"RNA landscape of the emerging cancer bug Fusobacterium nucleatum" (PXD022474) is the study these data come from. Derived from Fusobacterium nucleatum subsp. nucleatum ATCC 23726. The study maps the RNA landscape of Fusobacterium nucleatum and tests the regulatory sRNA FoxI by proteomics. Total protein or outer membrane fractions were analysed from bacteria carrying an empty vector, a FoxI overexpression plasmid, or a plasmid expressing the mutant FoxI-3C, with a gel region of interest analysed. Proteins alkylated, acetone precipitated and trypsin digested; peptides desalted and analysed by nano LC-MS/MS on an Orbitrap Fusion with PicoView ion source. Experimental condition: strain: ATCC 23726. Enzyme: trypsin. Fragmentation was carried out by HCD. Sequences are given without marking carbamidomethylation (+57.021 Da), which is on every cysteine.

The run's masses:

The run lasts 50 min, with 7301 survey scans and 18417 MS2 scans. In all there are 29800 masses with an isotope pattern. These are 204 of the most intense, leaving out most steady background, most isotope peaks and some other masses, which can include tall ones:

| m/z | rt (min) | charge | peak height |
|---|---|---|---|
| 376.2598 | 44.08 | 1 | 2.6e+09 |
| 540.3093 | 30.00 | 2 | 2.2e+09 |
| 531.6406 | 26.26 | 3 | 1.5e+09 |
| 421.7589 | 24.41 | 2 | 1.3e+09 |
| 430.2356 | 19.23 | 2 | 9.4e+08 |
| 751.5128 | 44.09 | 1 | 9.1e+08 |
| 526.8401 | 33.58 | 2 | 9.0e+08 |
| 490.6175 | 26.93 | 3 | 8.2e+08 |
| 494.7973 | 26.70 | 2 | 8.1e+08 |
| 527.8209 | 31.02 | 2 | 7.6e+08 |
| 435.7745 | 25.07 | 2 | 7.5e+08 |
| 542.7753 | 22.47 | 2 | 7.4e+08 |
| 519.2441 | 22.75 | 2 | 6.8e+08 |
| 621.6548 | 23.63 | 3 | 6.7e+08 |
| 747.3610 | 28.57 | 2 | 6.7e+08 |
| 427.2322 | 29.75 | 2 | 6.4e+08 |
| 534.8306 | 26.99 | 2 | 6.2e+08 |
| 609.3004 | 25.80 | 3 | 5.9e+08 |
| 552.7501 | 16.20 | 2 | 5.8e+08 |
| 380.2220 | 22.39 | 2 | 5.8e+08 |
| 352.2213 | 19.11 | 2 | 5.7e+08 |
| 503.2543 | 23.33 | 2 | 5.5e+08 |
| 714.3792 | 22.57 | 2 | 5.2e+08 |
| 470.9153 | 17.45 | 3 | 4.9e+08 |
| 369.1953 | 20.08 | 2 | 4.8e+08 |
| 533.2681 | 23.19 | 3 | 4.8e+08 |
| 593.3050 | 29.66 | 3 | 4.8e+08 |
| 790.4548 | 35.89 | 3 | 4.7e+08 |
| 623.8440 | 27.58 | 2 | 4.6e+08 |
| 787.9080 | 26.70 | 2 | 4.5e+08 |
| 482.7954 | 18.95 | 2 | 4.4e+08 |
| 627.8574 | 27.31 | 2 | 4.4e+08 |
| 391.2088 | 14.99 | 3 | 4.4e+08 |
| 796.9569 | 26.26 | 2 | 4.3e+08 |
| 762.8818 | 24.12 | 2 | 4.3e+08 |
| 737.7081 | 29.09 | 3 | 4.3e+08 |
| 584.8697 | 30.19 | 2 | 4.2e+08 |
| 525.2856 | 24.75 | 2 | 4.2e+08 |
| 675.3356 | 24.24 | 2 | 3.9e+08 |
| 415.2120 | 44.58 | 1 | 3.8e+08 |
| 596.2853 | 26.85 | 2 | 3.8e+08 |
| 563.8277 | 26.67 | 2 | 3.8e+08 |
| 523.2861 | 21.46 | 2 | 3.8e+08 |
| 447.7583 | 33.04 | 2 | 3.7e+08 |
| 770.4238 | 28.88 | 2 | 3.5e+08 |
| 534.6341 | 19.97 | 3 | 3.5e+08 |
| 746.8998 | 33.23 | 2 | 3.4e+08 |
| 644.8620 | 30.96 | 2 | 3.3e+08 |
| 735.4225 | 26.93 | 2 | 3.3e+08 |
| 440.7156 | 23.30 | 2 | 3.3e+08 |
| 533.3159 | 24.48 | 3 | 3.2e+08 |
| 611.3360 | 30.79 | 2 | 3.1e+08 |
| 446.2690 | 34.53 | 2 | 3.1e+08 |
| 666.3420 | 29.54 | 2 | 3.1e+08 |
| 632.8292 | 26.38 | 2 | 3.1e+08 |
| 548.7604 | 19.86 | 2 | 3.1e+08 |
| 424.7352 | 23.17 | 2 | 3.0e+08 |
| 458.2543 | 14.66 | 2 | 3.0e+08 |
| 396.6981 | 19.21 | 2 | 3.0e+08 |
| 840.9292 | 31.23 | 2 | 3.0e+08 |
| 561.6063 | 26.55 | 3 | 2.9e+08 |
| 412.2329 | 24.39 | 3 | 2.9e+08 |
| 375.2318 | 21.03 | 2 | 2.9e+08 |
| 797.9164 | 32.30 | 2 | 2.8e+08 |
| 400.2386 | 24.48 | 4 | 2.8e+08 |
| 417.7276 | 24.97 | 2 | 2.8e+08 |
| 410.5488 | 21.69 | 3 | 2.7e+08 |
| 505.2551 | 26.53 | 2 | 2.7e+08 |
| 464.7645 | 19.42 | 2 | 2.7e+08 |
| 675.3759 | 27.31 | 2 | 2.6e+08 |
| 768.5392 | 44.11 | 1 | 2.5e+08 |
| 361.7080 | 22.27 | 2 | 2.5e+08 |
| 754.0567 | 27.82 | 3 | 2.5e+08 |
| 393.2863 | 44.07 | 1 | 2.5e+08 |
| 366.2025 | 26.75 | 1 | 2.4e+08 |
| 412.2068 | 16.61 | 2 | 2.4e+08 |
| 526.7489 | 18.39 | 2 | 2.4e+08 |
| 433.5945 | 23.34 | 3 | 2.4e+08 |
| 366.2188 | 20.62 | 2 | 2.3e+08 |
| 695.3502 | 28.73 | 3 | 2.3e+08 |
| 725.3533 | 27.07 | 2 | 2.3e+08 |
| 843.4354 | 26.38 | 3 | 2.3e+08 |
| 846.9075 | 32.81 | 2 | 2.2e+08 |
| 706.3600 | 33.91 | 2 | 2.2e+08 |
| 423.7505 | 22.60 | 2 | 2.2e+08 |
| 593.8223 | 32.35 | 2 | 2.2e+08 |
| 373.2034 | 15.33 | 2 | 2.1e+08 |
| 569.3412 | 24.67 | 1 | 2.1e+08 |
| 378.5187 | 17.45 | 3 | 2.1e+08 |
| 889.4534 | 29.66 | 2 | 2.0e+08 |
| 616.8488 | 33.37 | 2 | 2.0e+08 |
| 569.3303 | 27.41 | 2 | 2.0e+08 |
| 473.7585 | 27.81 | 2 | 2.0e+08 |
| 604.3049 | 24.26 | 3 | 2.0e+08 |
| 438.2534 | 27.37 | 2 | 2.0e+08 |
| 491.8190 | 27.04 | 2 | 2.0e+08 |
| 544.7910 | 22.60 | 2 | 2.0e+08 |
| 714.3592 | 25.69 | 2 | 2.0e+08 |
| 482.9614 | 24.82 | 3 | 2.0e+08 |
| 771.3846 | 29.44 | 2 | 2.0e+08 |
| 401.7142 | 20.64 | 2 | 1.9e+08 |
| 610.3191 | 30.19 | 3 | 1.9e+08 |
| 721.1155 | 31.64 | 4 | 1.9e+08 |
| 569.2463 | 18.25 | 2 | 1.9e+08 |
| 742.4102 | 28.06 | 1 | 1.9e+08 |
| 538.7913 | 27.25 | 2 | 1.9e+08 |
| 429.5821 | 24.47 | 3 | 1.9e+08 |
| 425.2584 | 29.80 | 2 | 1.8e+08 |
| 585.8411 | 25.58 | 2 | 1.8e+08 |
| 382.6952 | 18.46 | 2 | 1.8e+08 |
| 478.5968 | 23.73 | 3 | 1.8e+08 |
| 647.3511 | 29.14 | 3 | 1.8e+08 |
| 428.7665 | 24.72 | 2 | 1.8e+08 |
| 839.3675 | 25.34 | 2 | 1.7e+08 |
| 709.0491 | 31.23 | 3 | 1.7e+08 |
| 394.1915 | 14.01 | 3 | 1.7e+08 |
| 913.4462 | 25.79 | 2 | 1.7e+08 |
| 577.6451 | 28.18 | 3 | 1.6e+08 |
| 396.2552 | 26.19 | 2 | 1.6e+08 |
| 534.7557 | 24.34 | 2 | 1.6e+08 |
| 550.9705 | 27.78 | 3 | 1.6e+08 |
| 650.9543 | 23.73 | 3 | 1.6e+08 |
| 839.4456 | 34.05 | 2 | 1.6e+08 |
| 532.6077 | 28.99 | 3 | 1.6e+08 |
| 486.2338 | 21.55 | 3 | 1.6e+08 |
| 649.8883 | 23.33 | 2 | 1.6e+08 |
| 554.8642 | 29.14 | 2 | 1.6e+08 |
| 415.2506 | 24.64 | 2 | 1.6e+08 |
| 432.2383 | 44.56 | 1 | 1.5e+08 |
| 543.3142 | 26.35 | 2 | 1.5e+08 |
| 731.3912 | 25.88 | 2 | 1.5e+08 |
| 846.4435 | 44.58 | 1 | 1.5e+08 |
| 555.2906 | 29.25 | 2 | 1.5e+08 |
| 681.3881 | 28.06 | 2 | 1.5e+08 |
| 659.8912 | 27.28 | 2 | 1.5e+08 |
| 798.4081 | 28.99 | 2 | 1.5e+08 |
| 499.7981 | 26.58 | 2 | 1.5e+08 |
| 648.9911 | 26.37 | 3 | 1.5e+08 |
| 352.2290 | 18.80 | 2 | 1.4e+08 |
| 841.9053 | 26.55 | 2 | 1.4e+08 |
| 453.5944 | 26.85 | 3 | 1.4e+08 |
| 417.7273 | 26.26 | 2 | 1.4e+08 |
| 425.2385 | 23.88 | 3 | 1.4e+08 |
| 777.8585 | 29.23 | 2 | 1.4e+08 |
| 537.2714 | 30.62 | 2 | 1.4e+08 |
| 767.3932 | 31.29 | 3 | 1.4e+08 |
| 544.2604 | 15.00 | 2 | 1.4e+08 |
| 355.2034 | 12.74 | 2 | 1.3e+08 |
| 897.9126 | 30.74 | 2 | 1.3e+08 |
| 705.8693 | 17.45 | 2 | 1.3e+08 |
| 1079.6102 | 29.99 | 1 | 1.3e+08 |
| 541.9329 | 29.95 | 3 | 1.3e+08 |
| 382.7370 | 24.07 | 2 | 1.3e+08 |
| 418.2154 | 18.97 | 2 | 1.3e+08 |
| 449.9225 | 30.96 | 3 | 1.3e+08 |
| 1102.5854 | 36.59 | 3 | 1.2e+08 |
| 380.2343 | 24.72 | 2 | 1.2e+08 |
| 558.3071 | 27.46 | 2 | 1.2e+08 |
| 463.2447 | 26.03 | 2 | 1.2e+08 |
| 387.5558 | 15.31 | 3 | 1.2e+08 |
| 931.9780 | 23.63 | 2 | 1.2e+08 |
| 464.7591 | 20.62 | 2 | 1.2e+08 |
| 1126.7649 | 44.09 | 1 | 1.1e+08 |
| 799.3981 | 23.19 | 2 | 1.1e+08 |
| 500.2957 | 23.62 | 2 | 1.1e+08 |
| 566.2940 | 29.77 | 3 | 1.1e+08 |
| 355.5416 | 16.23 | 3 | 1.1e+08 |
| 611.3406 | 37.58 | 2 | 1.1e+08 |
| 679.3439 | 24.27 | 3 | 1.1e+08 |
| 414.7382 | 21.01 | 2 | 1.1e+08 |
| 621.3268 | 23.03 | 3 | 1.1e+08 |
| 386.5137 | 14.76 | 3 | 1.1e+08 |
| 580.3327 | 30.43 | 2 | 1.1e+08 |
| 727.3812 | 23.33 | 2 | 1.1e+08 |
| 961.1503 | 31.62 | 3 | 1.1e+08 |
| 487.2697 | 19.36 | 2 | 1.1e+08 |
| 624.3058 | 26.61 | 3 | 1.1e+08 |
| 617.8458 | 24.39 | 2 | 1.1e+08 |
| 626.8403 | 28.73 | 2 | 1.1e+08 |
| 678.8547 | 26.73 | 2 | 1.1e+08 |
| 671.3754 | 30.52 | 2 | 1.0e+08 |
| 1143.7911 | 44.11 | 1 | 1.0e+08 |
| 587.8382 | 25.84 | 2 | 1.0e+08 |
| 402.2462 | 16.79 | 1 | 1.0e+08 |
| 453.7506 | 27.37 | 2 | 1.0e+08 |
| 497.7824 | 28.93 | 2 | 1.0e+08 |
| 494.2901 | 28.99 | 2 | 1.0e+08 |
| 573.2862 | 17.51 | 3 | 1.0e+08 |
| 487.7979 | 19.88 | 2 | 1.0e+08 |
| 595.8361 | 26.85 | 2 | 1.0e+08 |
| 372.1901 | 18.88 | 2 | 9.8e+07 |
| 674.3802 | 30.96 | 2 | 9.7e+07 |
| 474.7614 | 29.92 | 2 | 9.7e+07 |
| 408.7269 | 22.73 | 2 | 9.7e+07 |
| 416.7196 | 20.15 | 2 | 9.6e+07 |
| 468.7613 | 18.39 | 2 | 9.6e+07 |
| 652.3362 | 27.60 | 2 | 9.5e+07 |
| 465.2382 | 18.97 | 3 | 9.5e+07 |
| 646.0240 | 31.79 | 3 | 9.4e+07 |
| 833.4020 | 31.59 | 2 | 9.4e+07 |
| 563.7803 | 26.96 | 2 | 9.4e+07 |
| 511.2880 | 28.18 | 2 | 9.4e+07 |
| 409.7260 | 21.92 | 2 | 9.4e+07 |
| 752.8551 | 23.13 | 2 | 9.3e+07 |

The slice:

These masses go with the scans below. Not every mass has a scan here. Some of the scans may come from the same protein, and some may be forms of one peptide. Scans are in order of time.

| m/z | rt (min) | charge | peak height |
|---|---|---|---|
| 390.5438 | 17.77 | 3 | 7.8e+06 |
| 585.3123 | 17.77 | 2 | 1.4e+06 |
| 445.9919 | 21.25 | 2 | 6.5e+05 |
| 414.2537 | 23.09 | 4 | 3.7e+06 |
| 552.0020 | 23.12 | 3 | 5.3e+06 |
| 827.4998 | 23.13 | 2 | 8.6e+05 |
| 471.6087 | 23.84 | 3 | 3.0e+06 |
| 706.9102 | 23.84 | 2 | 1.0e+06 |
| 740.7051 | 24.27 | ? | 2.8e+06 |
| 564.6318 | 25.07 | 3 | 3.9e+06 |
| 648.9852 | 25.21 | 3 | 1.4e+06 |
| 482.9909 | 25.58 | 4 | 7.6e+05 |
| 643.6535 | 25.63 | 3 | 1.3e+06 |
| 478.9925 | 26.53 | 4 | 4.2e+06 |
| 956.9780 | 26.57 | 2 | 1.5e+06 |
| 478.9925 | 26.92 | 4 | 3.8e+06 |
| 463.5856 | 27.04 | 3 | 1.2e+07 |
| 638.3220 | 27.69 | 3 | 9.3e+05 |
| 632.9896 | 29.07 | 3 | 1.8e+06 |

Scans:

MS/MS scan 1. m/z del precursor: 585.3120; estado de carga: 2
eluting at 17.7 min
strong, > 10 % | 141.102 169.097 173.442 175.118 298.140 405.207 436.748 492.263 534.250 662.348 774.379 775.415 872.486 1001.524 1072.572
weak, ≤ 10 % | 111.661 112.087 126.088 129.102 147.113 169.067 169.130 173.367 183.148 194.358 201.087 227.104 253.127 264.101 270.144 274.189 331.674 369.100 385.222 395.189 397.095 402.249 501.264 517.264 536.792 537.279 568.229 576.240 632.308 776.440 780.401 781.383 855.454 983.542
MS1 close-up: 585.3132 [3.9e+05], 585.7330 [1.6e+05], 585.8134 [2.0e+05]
Best match: PAEPLKETER (confidence 99%)
Matched peaks: y7 872.486 | b2 169.097 | b3 298.140 | a2 141.102 | y8-H2O(2+) 492.263 | y5 662.348 | y1 175.118 | y7(2+) 436.748 | y8 1001.524 | y9 1072.572 | y6 775.415 | y4 534.250 | y3 405.207 | y9(2+) 536.792 | y7-NH3 855.454 | y8(2+) 501.264 | a3 270.144 | y5(2+) 331.674 | b4 395.189 | internal-AE 201.087 | internal-EP 227.104 | immonium R-NH3 112.087

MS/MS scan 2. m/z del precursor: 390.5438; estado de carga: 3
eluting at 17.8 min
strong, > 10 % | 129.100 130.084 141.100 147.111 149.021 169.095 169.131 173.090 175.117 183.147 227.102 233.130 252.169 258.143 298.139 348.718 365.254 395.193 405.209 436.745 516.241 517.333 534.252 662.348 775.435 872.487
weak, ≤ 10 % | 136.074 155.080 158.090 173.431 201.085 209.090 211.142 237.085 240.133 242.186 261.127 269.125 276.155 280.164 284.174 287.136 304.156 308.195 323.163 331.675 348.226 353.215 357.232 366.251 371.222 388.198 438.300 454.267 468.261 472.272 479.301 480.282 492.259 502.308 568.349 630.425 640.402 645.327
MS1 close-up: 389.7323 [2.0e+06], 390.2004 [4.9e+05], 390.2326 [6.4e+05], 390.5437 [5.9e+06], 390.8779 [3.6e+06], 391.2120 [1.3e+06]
Same neutral mass as scan 1, in a different charge state and at about the same time. Recurring here: that scan's b4, y1, y3, y4, y5, y5(2+), y7 and y7(2+).
Best match: PAEPLKETER (confidence 98%)
Matched peaks: y4 534.252 | y5 662.348 | y1 175.117 | b2 169.095 | b3 298.139 | y3 405.209 | internal-PL-CO 183.147 | a2 141.100 | y6 775.435 | y7 872.487 | y7(2+) 436.745 | y4-H2O 516.241 | b4 395.193 | internal-AE-CO 173.090 | internal-EP 227.102 | internal-KE 258.143 | internal-PL 211.142 | internal-LK 242.186 | internal-EP-H2O 209.090 | internal-KE-H2O 240.133 | internal-AE 201.085 | y8-H2O(2+) 492.259 | y5-NH3(2+) 323.163 | y2 304.156 | y5-NH3 645.327 | y5(2+) 331.675 | internal-LKET 472.272 | y1-NH3 158.090 | y2-NH3 287.136

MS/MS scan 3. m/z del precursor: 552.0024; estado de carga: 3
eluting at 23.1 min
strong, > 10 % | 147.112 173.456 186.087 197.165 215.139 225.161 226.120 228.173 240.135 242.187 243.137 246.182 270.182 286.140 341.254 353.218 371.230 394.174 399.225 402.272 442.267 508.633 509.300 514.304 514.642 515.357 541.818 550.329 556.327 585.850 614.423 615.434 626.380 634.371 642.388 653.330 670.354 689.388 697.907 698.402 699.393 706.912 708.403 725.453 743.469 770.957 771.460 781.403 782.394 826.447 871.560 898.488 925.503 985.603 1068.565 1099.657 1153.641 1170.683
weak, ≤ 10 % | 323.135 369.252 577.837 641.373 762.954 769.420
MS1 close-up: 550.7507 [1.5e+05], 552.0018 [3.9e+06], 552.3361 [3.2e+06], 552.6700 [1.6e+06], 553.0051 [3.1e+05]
Best match: LKEIANNKEVLGVVK (confidence 99%)
Matched peaks: y13(2+) 706.912 | y7 743.469 | y1 147.112 | y2 246.182 | y13-NH3(2+) 698.402 | internal-EI-CO 215.139 | b3 371.230 | y5 515.357 | y6 614.423 | y4 402.272 | y12(2+) 642.388 | b2 242.187 | y11(2+) 585.850 | y13-H2O(2+) 697.907 | y14(2+) iso1 771.460 | internal-EI 243.137 | y14(2+) 770.957 | y11 1170.683 | y8 871.560 | y14(3+) iso1 514.642 | internal-EVLG 399.225 | y14(3+) 514.304 | y10(2+) 550.329 | y10 1099.657 | internal-VLG 270.182 | y9 985.603 | y7-H2O 725.453 | internal-AN 186.087 | b2-NH3 225.161 | y2-H2O 228.173 | y10-NH3(2+) 541.818 | b3-H2O 353.218 | internal-KEIA 442.267 | internal-VLGV 369.252

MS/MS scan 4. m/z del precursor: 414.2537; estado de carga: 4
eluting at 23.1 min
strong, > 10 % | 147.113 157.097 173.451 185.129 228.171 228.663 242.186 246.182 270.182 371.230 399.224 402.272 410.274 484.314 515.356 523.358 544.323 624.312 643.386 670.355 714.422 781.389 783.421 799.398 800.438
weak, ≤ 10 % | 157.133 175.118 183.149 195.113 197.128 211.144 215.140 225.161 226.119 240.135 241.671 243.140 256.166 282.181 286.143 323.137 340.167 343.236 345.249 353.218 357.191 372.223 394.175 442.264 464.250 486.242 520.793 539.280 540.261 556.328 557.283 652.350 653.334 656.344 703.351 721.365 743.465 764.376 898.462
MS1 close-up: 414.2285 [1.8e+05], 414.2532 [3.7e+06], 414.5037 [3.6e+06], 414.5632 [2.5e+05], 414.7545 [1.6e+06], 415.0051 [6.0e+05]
The same neutral mass as scan 3, in a different charge state and at about the same time. The peaks in common include that scan's b2, b3, y1, y2, y4, y5 and y7.
Best match: LKEIANNKEVLGVVK (confidence 99%)
Matched peaks: y4 402.272 | y2 246.182 | y1 147.113 | b3 371.230 | b2 242.186 | internal-GV 157.097 | y5 515.356 | internal-EVLG 399.224 | internal-VLG 270.182 | b4 484.314 | y2-H2O 228.171 | internal-IA 185.129 | b9(2+) 520.793 | internal-KEIA 442.264 | y3 345.249 | internal-IA-CO 157.133 | a3 343.236 | internal-GVV 256.166 | internal-NNK 357.191 | b3-H2O 353.218 | y7 743.465 | b2-NH3 225.161

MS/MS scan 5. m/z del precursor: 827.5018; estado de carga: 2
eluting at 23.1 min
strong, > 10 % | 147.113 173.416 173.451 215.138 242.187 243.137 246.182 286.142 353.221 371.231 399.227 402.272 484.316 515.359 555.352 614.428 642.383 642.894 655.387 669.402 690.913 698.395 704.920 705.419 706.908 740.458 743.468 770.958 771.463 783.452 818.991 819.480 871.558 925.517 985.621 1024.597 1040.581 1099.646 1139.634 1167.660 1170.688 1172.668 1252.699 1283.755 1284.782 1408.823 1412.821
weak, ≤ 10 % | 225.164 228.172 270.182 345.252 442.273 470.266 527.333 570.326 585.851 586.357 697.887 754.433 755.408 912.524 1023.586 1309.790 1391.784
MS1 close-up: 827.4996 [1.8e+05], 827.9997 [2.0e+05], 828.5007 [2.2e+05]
The same neutral mass as scan 4, at another charge and at about the same time. The peaks in common include that scan's b3, b4, y1, y2, y3, y4, y5 and y7.
Best match: LKEIANNKEVLGVVK (confidence 99%)
Matched peaks: b3 371.231 | y2 246.182 | y11 1170.688 | b2 242.187 | y1 147.113 | y4 402.272 | y10 1099.646 | internal-EVLG 399.227 | y13 1412.821 | y5 515.359 | y13(2+) 706.908 | y14(2+) iso1 771.463 | y14(2+) 770.958 | y12 1283.755 | b3-H2O 353.221 | p-NH3(2+) 818.991 | y9 985.621 | y7 743.468 | y6 614.428 | y12(2+) 642.383 | b13(2+) iso1 705.419 | y13-NH3(2+) 698.395 | b13(2+) 704.920 | b13 1408.823 | b10 1139.634 | y8 871.558 | b4 484.316 | b5 555.352 | b9 1040.581 | b12(2+) 655.387 | internal-EI 243.137 | b6 669.402 | internal-EI-CO 215.138 | y2-H2O 228.172 | b14(2+) 754.433 | y11(2+) iso1 586.357 | b13-NH3 1391.784 | internal-VLG 270.182 | y3 345.252 | y11(2+) 585.851 | b10(2+) 570.326 | b2-NH3 225.164

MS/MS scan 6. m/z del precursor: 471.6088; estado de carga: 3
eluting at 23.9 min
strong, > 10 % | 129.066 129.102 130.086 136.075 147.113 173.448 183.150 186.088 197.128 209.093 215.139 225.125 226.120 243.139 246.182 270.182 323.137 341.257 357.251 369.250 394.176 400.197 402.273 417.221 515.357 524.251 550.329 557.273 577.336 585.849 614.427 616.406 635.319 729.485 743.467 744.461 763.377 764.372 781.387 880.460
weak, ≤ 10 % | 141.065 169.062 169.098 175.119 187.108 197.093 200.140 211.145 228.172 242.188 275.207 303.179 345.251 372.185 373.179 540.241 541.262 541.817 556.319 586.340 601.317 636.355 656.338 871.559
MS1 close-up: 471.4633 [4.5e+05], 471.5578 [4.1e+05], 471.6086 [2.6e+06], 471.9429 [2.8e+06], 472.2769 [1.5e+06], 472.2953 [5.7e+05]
Relative to scan 3, this peptide measures about 241.18 Da lighter. Shared peaks include that scan's y2, y4, y5, y6, y7, y8, y10(2+) and y11(2+).
Best match: EIANNKEVLGVVK (confidence 99%)
Matched peaks: y1-H2O 129.102 | y4 402.273 | y1 147.113 | y2 246.182 | a2 215.139 | y5 515.357 | b7-H2O 781.387 | y1-NH3 130.086 | y7 743.467 | y6 614.427 | internal-VLG 270.182 | internal-AN 186.088 | y11(2+) 585.849 | b2-H2O 225.125 | b8-H2O 880.460 | b5-H2O 524.251 | b7(2+) 400.197 | y10(2+) 550.329 | y11-NH3(2+) 577.336 | internal-VLGV 369.250 | y8 871.559 | y10-NH3(2+) 541.817 | y3 345.251 | y2-H2O 228.172

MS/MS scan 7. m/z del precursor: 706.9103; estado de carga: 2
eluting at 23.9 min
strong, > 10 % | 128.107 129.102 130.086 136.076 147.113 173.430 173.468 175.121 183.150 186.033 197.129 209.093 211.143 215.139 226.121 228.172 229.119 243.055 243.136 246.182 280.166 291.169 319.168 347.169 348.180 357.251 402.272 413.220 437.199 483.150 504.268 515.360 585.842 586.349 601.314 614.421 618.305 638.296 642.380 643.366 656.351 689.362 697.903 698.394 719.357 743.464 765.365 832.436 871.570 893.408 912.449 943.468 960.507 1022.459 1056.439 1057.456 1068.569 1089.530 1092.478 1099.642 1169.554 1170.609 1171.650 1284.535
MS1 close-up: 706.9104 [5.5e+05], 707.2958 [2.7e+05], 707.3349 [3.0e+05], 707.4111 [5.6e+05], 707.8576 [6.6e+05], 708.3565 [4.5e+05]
Same neutral mass as scan 6, in a different charge state and at about the same time. Recurring here: that scan's y1, y2, y4, y5, y6, y7, y8 and y11(2+).
Best match: EIANNKEVLGVVK (confidence 99%)
Matched peaks: a2 215.139 | y1 147.113 | y1-H2O 129.102 | y2 246.182 | y4 402.272 | y1-NH3 130.086 | p-NH3(2+) 698.394 | y7 743.464 | b2 243.136 | y11(2+) iso1 586.349 | y11(2+) 585.842 | y8 871.570 | y5 515.360 | p-H2O(2+) 697.903 | b10 1068.569 | y12(2+) 642.380 | y10 1099.642 | y6 614.421 | y2-H2O 228.172
Probably co-isolated: EPVEQLTNEEVK (2+, m/z 707.86): y4 504.268 | y5 618.305 | y6 719.357 | y7 832.436

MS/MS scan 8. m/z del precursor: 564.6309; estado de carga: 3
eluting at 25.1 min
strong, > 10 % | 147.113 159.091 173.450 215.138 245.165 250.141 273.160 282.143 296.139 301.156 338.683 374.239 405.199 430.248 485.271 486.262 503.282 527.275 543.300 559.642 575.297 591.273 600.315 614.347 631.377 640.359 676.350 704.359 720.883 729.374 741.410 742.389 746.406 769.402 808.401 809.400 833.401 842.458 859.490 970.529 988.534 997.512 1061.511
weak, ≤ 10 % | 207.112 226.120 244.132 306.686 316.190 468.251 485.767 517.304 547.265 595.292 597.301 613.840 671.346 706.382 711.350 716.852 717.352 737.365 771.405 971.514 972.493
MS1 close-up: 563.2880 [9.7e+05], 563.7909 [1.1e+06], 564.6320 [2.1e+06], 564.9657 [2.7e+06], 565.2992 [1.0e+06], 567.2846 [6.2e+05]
Best match: M[Oxidation]RTWIEIDKENLK (confidence 99%)
Matched peaks: b4 591.273 | y6 746.406 | b6 833.401 | b5 704.359 | y7 859.490 | y5 631.377 | b6-CH4SO 769.402 | y8 988.534 | y1 147.113 | b4-CH4SO 527.275 | p-CH4SO(3+) 543.300 | y4 503.282 | b5-CH4SO 640.359 | y3 374.239 | y6-NH3 729.374 | b8-CH4SO 997.512 | b4(2+) 296.139 | immonium W 159.091 | y8-H2O 970.529 | y4-H2O 485.271 | b8 1061.511 | y7(2+) 430.248 | y4-NH3 486.262 | y5-NH3 614.347 | y7-NH3 842.458 | b3 405.199 | y8-NH3 971.514 | y5(2+) 316.190 | y8-H2O(2+) 485.767 | b11(2+) iso1 717.352 | internal-DK 244.132 | b11(2+) 716.852

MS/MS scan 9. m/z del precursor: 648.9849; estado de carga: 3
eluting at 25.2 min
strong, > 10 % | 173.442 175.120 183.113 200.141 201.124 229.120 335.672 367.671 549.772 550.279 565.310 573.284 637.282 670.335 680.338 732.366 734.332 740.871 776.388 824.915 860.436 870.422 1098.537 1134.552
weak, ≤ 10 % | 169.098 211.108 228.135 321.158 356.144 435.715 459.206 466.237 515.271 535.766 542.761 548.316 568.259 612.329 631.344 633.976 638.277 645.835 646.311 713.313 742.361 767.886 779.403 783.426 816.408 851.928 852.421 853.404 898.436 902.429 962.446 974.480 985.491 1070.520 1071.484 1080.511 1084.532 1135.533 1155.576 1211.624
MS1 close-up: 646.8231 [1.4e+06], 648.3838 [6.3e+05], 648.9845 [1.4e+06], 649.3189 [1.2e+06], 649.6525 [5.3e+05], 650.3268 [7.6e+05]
Best match: KKEPEEEIDIPPW[Dioxidation]M[Oxidation]R (confidence 85%); anything else (confidence 15%)
Matched peaks: y5 734.332 | y5-CH4SO 670.335 | y5(2+) 367.671 | b9 1098.537 | y4 637.282 | y4-CH4SO 573.284 | y5-CH4SO(2+) 335.672 | b9(2+) 549.772 | y1 175.120 | b7 870.422 | b7(2+) 435.715 | b7-H2O 852.421 | b10 1211.624 | y7 962.446 | b11-H2O(2+) 645.835 | internal-EPE 356.144 | b7-NH3 853.404

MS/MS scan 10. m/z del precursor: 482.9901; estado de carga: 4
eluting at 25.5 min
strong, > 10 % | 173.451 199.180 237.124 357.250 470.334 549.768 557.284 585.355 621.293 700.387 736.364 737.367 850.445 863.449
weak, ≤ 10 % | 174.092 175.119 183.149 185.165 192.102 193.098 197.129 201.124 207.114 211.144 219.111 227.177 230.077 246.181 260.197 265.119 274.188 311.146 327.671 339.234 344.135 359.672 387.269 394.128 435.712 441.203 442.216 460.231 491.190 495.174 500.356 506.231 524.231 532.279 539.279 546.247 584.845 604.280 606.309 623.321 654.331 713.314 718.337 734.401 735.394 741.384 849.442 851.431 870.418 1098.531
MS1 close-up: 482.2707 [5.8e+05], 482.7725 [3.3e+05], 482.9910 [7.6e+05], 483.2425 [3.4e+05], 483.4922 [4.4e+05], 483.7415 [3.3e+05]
Best match: KKEPEEEIDIPPWM[Dioxidation]R (confidence 25%); KKEPEEEIDIPPW[Dioxidation]MR (confidence 15%); anything else (confidence 60%)
Matched peaks (top candidate): y4 621.293 | b9(2+) 549.768 | b9 1098.531 | y5(2+) 359.672 | y1 175.119 | b7 870.418 | b7(2+) 435.712 | y5 718.337 | y4(2+) 311.146 | b10(2+) 606.309 | b6 741.384 | y3 524.231

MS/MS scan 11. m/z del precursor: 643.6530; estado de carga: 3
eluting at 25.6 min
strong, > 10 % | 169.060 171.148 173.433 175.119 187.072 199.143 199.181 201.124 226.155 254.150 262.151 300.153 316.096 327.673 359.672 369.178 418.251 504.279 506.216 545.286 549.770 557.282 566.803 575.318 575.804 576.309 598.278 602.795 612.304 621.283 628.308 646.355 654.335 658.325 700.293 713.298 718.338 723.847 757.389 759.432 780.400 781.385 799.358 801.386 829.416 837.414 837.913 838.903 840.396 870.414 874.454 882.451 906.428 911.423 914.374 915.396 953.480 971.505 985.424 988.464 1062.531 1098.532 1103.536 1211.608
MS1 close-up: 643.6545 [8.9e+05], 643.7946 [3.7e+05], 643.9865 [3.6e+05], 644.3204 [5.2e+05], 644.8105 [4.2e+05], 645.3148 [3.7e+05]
Best match: KKEPEEEIDIPPW[Oxidation]M[Oxidation]R (confidence 35%); anything else (confidence 65%)
Matched peaks: y5-CH4SO 654.335 | y5 718.338 | y5(2+) 359.672 | b9 1098.532 | y4-CH4SO 557.282 | y1 175.119 | b9(2+) 549.770 | y4 621.283 | b7 870.414 | y5-CH4SO(2+) 327.673 | b10 1211.608 | y3-H2O 506.216 | y7-CH4SO 882.451

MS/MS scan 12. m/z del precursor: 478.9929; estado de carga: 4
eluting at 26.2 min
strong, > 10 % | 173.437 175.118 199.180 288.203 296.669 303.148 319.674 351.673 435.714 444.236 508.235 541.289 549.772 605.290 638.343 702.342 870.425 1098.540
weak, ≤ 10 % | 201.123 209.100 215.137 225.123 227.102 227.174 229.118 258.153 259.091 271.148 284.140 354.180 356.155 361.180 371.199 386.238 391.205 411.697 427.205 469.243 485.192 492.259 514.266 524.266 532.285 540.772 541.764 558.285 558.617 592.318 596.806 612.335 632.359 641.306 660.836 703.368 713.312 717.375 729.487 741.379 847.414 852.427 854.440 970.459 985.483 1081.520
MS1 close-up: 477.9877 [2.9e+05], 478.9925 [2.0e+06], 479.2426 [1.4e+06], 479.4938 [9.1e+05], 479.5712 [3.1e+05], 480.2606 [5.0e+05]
Against scan 9, the neutral mass is about 31.99 Da lighter. The peaks in common include scan 9's b7, b7(2+), b9, b9(2+) and y1. Shifted by that mass, divided by the ion's charge: scan 9's y4 to 605.290, y5 to 702.342, y5(2+) to 351.673.
Best match: KKEPEEEIDIPPWM[Oxidation]R (confidence 99%)
Matched peaks: y4-CH4SO 541.289 | y4 605.290 | b9(2+) 549.772 | y5(2+) 351.673 | b9 1098.540 | y5-CH4SO 638.343 | b7 870.425 | y5 702.342 | y5-CH4SO(2+) 319.674 | y3-CH4SO 444.236 | y1 175.118 | b7(2+) 435.714 | y3 508.235 | y4(2+) 303.148 | b12(2+) 703.368 | y4-CH4SO(2+) 271.148 | b8(2+) 492.259 | internal-EPEE 485.192 | b3 386.238 | b7-NH3(2+) 427.205 | internal-ID 229.118 | b6 741.379 | b5 612.335 | internal-PW 284.140 | internal-EP 227.102 | b9-H2O(2+) 540.772 | internal-EE 259.091 | internal-ID-CO 201.123 | b6(2+) 371.199 | b9-NH3 1081.520 | b12(3+) 469.243 | b7-H2O 852.427

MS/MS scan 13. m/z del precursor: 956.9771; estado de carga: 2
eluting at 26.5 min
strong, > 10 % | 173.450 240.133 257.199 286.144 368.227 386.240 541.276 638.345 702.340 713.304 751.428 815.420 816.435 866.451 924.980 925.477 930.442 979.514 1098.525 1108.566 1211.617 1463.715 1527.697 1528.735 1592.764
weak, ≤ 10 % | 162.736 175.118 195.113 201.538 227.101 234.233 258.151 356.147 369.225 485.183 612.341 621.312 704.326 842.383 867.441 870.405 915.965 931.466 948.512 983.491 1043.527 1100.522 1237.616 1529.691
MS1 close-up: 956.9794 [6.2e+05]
The same neutral mass as scan 12, in a different charge state and at about the same time. Recurring here: scan 12's b3, b5, b9, y1 and y5.
Best match: KKEPEEEIDIPPWM[Oxidation]R (confidence 99%)
Matched peaks: y12-CH4SO 1463.715 | y5 702.340 | p-CH4SO(2+) iso1 925.477 | b3 386.240 | y6-CH4SO 751.428 | p-CH4SO(2+) 924.980 | y6 815.420 | b10 1211.617 | b3-H2O 368.227 | b9 1098.525 | y12 1527.697 | y7-CH4SO 866.451 | y7 930.442 | b2 257.199 | y1 175.118 | y10-CH4SO 1237.616 | internal-EPEE 485.183 | internal-EPE 356.147 | b8 983.491 | y8 1043.527 | b7 870.405 | b5 612.341

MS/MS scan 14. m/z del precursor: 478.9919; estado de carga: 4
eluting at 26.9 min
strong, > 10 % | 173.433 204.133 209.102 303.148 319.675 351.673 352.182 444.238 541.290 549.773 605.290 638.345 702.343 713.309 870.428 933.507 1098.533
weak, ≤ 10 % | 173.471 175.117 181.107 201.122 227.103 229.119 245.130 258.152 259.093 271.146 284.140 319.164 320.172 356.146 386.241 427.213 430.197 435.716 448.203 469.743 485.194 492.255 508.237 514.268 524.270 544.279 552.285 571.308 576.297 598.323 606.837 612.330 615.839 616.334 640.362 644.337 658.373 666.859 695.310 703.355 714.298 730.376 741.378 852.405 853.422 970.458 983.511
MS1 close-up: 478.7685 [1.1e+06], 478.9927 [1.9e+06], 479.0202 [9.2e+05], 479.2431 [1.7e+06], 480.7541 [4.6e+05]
Same neutral mass as scan 13, in a different charge state and at about the same time. Recurring here: that scan's b3, b5, b8, b9, y1 and y5.
Best match: KKEPEEEIDIPPWM[Oxidation]R (confidence 99%)
Matched peaks: y4-CH4SO 541.290 | y4 605.290 | b9(2+) 549.773 | b9 1098.533 | y5(2+) 351.673 | y5-CH4SO 638.345 | b7 870.428 | y3-CH4SO 444.238 | y5 702.343 | y5-CH4SO(2+) 319.675 | y4(2+) 303.148 | y3 508.237 | y1 175.117 | b12(2+) 703.355 | b7(2+) 435.716 | b3 386.241 | b6 741.378 | b8(2+) 492.255 | b7-H2O 852.405 | internal-EPE 356.146 | b5 612.330 | b8 983.511

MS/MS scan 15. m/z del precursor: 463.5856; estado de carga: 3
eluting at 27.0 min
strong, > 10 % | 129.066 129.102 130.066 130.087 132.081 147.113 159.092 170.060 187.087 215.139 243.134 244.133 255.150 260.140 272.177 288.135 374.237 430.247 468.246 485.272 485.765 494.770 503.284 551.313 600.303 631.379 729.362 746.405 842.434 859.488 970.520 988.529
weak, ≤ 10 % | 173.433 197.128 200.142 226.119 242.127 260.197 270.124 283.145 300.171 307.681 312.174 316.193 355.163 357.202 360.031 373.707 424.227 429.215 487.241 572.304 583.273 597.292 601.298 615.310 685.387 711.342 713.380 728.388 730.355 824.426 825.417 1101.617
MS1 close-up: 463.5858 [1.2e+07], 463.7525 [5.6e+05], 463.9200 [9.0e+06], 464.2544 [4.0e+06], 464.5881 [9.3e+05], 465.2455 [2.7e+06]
Compared with scan 8, the neutral mass is about 303.14 Da lighter. The peaks in common include scan 8's y3, y4, y5, y5(2+), y6, y7, y7(2+) and y8. Moved by the same mass: that scan's b4 to 288.135 (b2 here).
Best match: TWIEIDKENLK (confidence 99%)
Matched peaks: a2 260.140 | internal-IE-CO 215.139 | y6 746.405 | internal-IE 243.134 | y7 859.488 | internal-WI-CO 272.177 | y8 988.529 | b2 288.135 | y5 631.379 | y8-H2O(2+) 485.765 | immonium W 159.092 | y1-H2O 129.102 | y4 503.284 | y1 147.113 | y9(2+) 551.313 | y8(2+) 494.770 | y3 374.237 | y7(2+) 430.247 | y1-NH3 130.087 | y4-H2O 485.272 | y8-H2O 970.520 | y6-H2O 728.388 | y2 260.197 | internal-WI 300.171 | y6(2+) 373.707 | y9 1101.617 | b2-H2O 270.124 | y5(2+) 316.193 | y5-NH3(2+) 307.681 | internal-WIE 429.215

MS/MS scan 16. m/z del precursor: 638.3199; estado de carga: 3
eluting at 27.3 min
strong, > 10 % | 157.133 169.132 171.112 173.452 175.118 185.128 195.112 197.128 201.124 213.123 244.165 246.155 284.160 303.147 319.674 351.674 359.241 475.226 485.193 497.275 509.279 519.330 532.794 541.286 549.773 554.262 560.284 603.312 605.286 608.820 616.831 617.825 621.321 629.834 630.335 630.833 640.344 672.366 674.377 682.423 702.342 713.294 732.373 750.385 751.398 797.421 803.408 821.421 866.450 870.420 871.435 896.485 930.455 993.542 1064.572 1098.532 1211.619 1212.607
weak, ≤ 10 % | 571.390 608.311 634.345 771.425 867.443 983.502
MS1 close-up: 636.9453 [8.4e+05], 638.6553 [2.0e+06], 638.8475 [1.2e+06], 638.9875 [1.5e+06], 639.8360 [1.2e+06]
The same neutral mass as scan 14, in a different charge state and at about the same time. Recurring here: that scan's b8, b9, b9(2+), y1, y4, y4(2+), y5 and y5(2+).
Best match: KKEPEEEIDIPPWM[Oxidation]R (confidence 90%)
Matched peaks: y5 702.342 | y5(2+) 351.674 | y4 605.286 | b9 1098.532 | y4-CH4SO 541.286 | b9(2+) 549.773 | y5-CH4SO(2+) 319.674 | y1 175.118 | b7 870.420 | y7-CH4SO 866.450 | y7 930.455 | b10 1211.619 | y4(2+) 303.147 | b8 983.502

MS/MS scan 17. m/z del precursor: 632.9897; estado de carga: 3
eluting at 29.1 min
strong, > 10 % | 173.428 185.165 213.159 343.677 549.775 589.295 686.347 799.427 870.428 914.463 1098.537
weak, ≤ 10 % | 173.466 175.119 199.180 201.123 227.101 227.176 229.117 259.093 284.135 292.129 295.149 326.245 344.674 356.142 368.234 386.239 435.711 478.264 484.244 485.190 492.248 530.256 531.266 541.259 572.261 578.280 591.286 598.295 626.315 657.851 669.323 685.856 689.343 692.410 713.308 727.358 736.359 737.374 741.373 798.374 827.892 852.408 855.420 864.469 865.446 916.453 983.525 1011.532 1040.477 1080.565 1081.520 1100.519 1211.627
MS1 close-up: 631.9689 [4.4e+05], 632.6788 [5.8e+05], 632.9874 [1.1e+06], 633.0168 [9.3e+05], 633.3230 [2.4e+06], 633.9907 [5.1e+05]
Against scan 16, this peptide measures about 15.99 Da lighter. Recurring here: scan 16's b7, b9, b9(2+), b10 and y1. Shifted by that mass, divided by the ion's charge: scan 16's y4 to 589.295, y4(2+) to 295.149, y5 to 686.347, y5(2+) to 343.677, y7 to 914.463.
Best match: KKEPEEEIDIPPWMR (confidence 99%)
Matched peaks: y5 686.347 | y5(2+) 343.677 | y4 589.295 | b9 1098.537 | y7 914.463 | b9(2+) 549.775 | y6 799.427 | b7 870.428 | y1 175.119 | y3 492.248 | y4(2+) 295.149 | internal-ID-CO 201.123 | b10 1211.627 | y5-NH3 669.323 | b3 386.239 | internal-EPEE 485.190 | b6 741.373 | internal-EE 259.093 | b7(2+) 435.711 | b3-H2O 368.234 | internal-EP 227.101 | y4-NH3 572.261 | b9-NH3(2+) 541.259 | b7-H2O 852.408 | internal-ID 229.117 | internal-KEPE 484.244 | b9-NH3 1081.520

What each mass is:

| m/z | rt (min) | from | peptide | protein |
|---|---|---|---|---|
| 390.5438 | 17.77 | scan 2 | PAEPLKETER | ftsZ |
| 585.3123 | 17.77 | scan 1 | PAEPLKETER | ftsZ |
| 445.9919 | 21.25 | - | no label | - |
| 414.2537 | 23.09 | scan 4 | LKEIANNKEVLGVVK | a variant or close relative of alr |
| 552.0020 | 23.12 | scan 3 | LKEIANNKEVLGVVK | a variant or close relative of alr |
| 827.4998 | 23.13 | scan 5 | LKEIANNKEVLGVVK | a variant or close relative of alr |
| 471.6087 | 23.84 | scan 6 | EIANNKEVLGVVK | a variant or close relative of alr |
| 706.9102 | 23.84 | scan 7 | EIANNKEVLGVVK | a variant or close relative of alr |
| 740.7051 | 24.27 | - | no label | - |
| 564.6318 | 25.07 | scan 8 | M[Oxidation]RTWIEIDKENLK | alr |
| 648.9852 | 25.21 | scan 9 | KKEPEEEIDIPPW[Dioxidation]M[Oxidation]R | ftsZ |
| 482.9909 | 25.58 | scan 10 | KKEPEEEIDIPPWM[Dioxidation]R (only a guess) | ftsZ, if the peptide is right |
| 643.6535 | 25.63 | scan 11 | KKEPEEEIDIPPW[Oxidation]M[Oxidation]R (only a guess) | ftsZ, if the peptide is right |
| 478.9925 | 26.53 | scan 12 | KKEPEEEIDIPPWM[Oxidation]R | ftsZ |
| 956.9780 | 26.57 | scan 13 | KKEPEEEIDIPPWM[Oxidation]R | ftsZ |
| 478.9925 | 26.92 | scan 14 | KKEPEEEIDIPPWM[Oxidation]R | ftsZ |
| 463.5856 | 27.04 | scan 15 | TWIEIDKENLK | alr |
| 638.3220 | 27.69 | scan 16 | KKEPEEEIDIPPWM[Oxidation]R | ftsZ |
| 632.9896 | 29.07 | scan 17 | KKEPEEEIDIPPWMR | ftsZ |

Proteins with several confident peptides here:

- Scans 1, 2, 9, 12, 13, 14, 16 and 17: 2 peptides of Cell division protein FtsZ (ftsZ, D5RBA6). These scans cover residues 332-356 of its 360 residues. Scans 10 and 11 may belong here too.
- Scans 3, 4, 5, 6, 7, 8 and 15: 4 peptides of Alanine racemase (alr, Q8RGA2) or of its close relatives.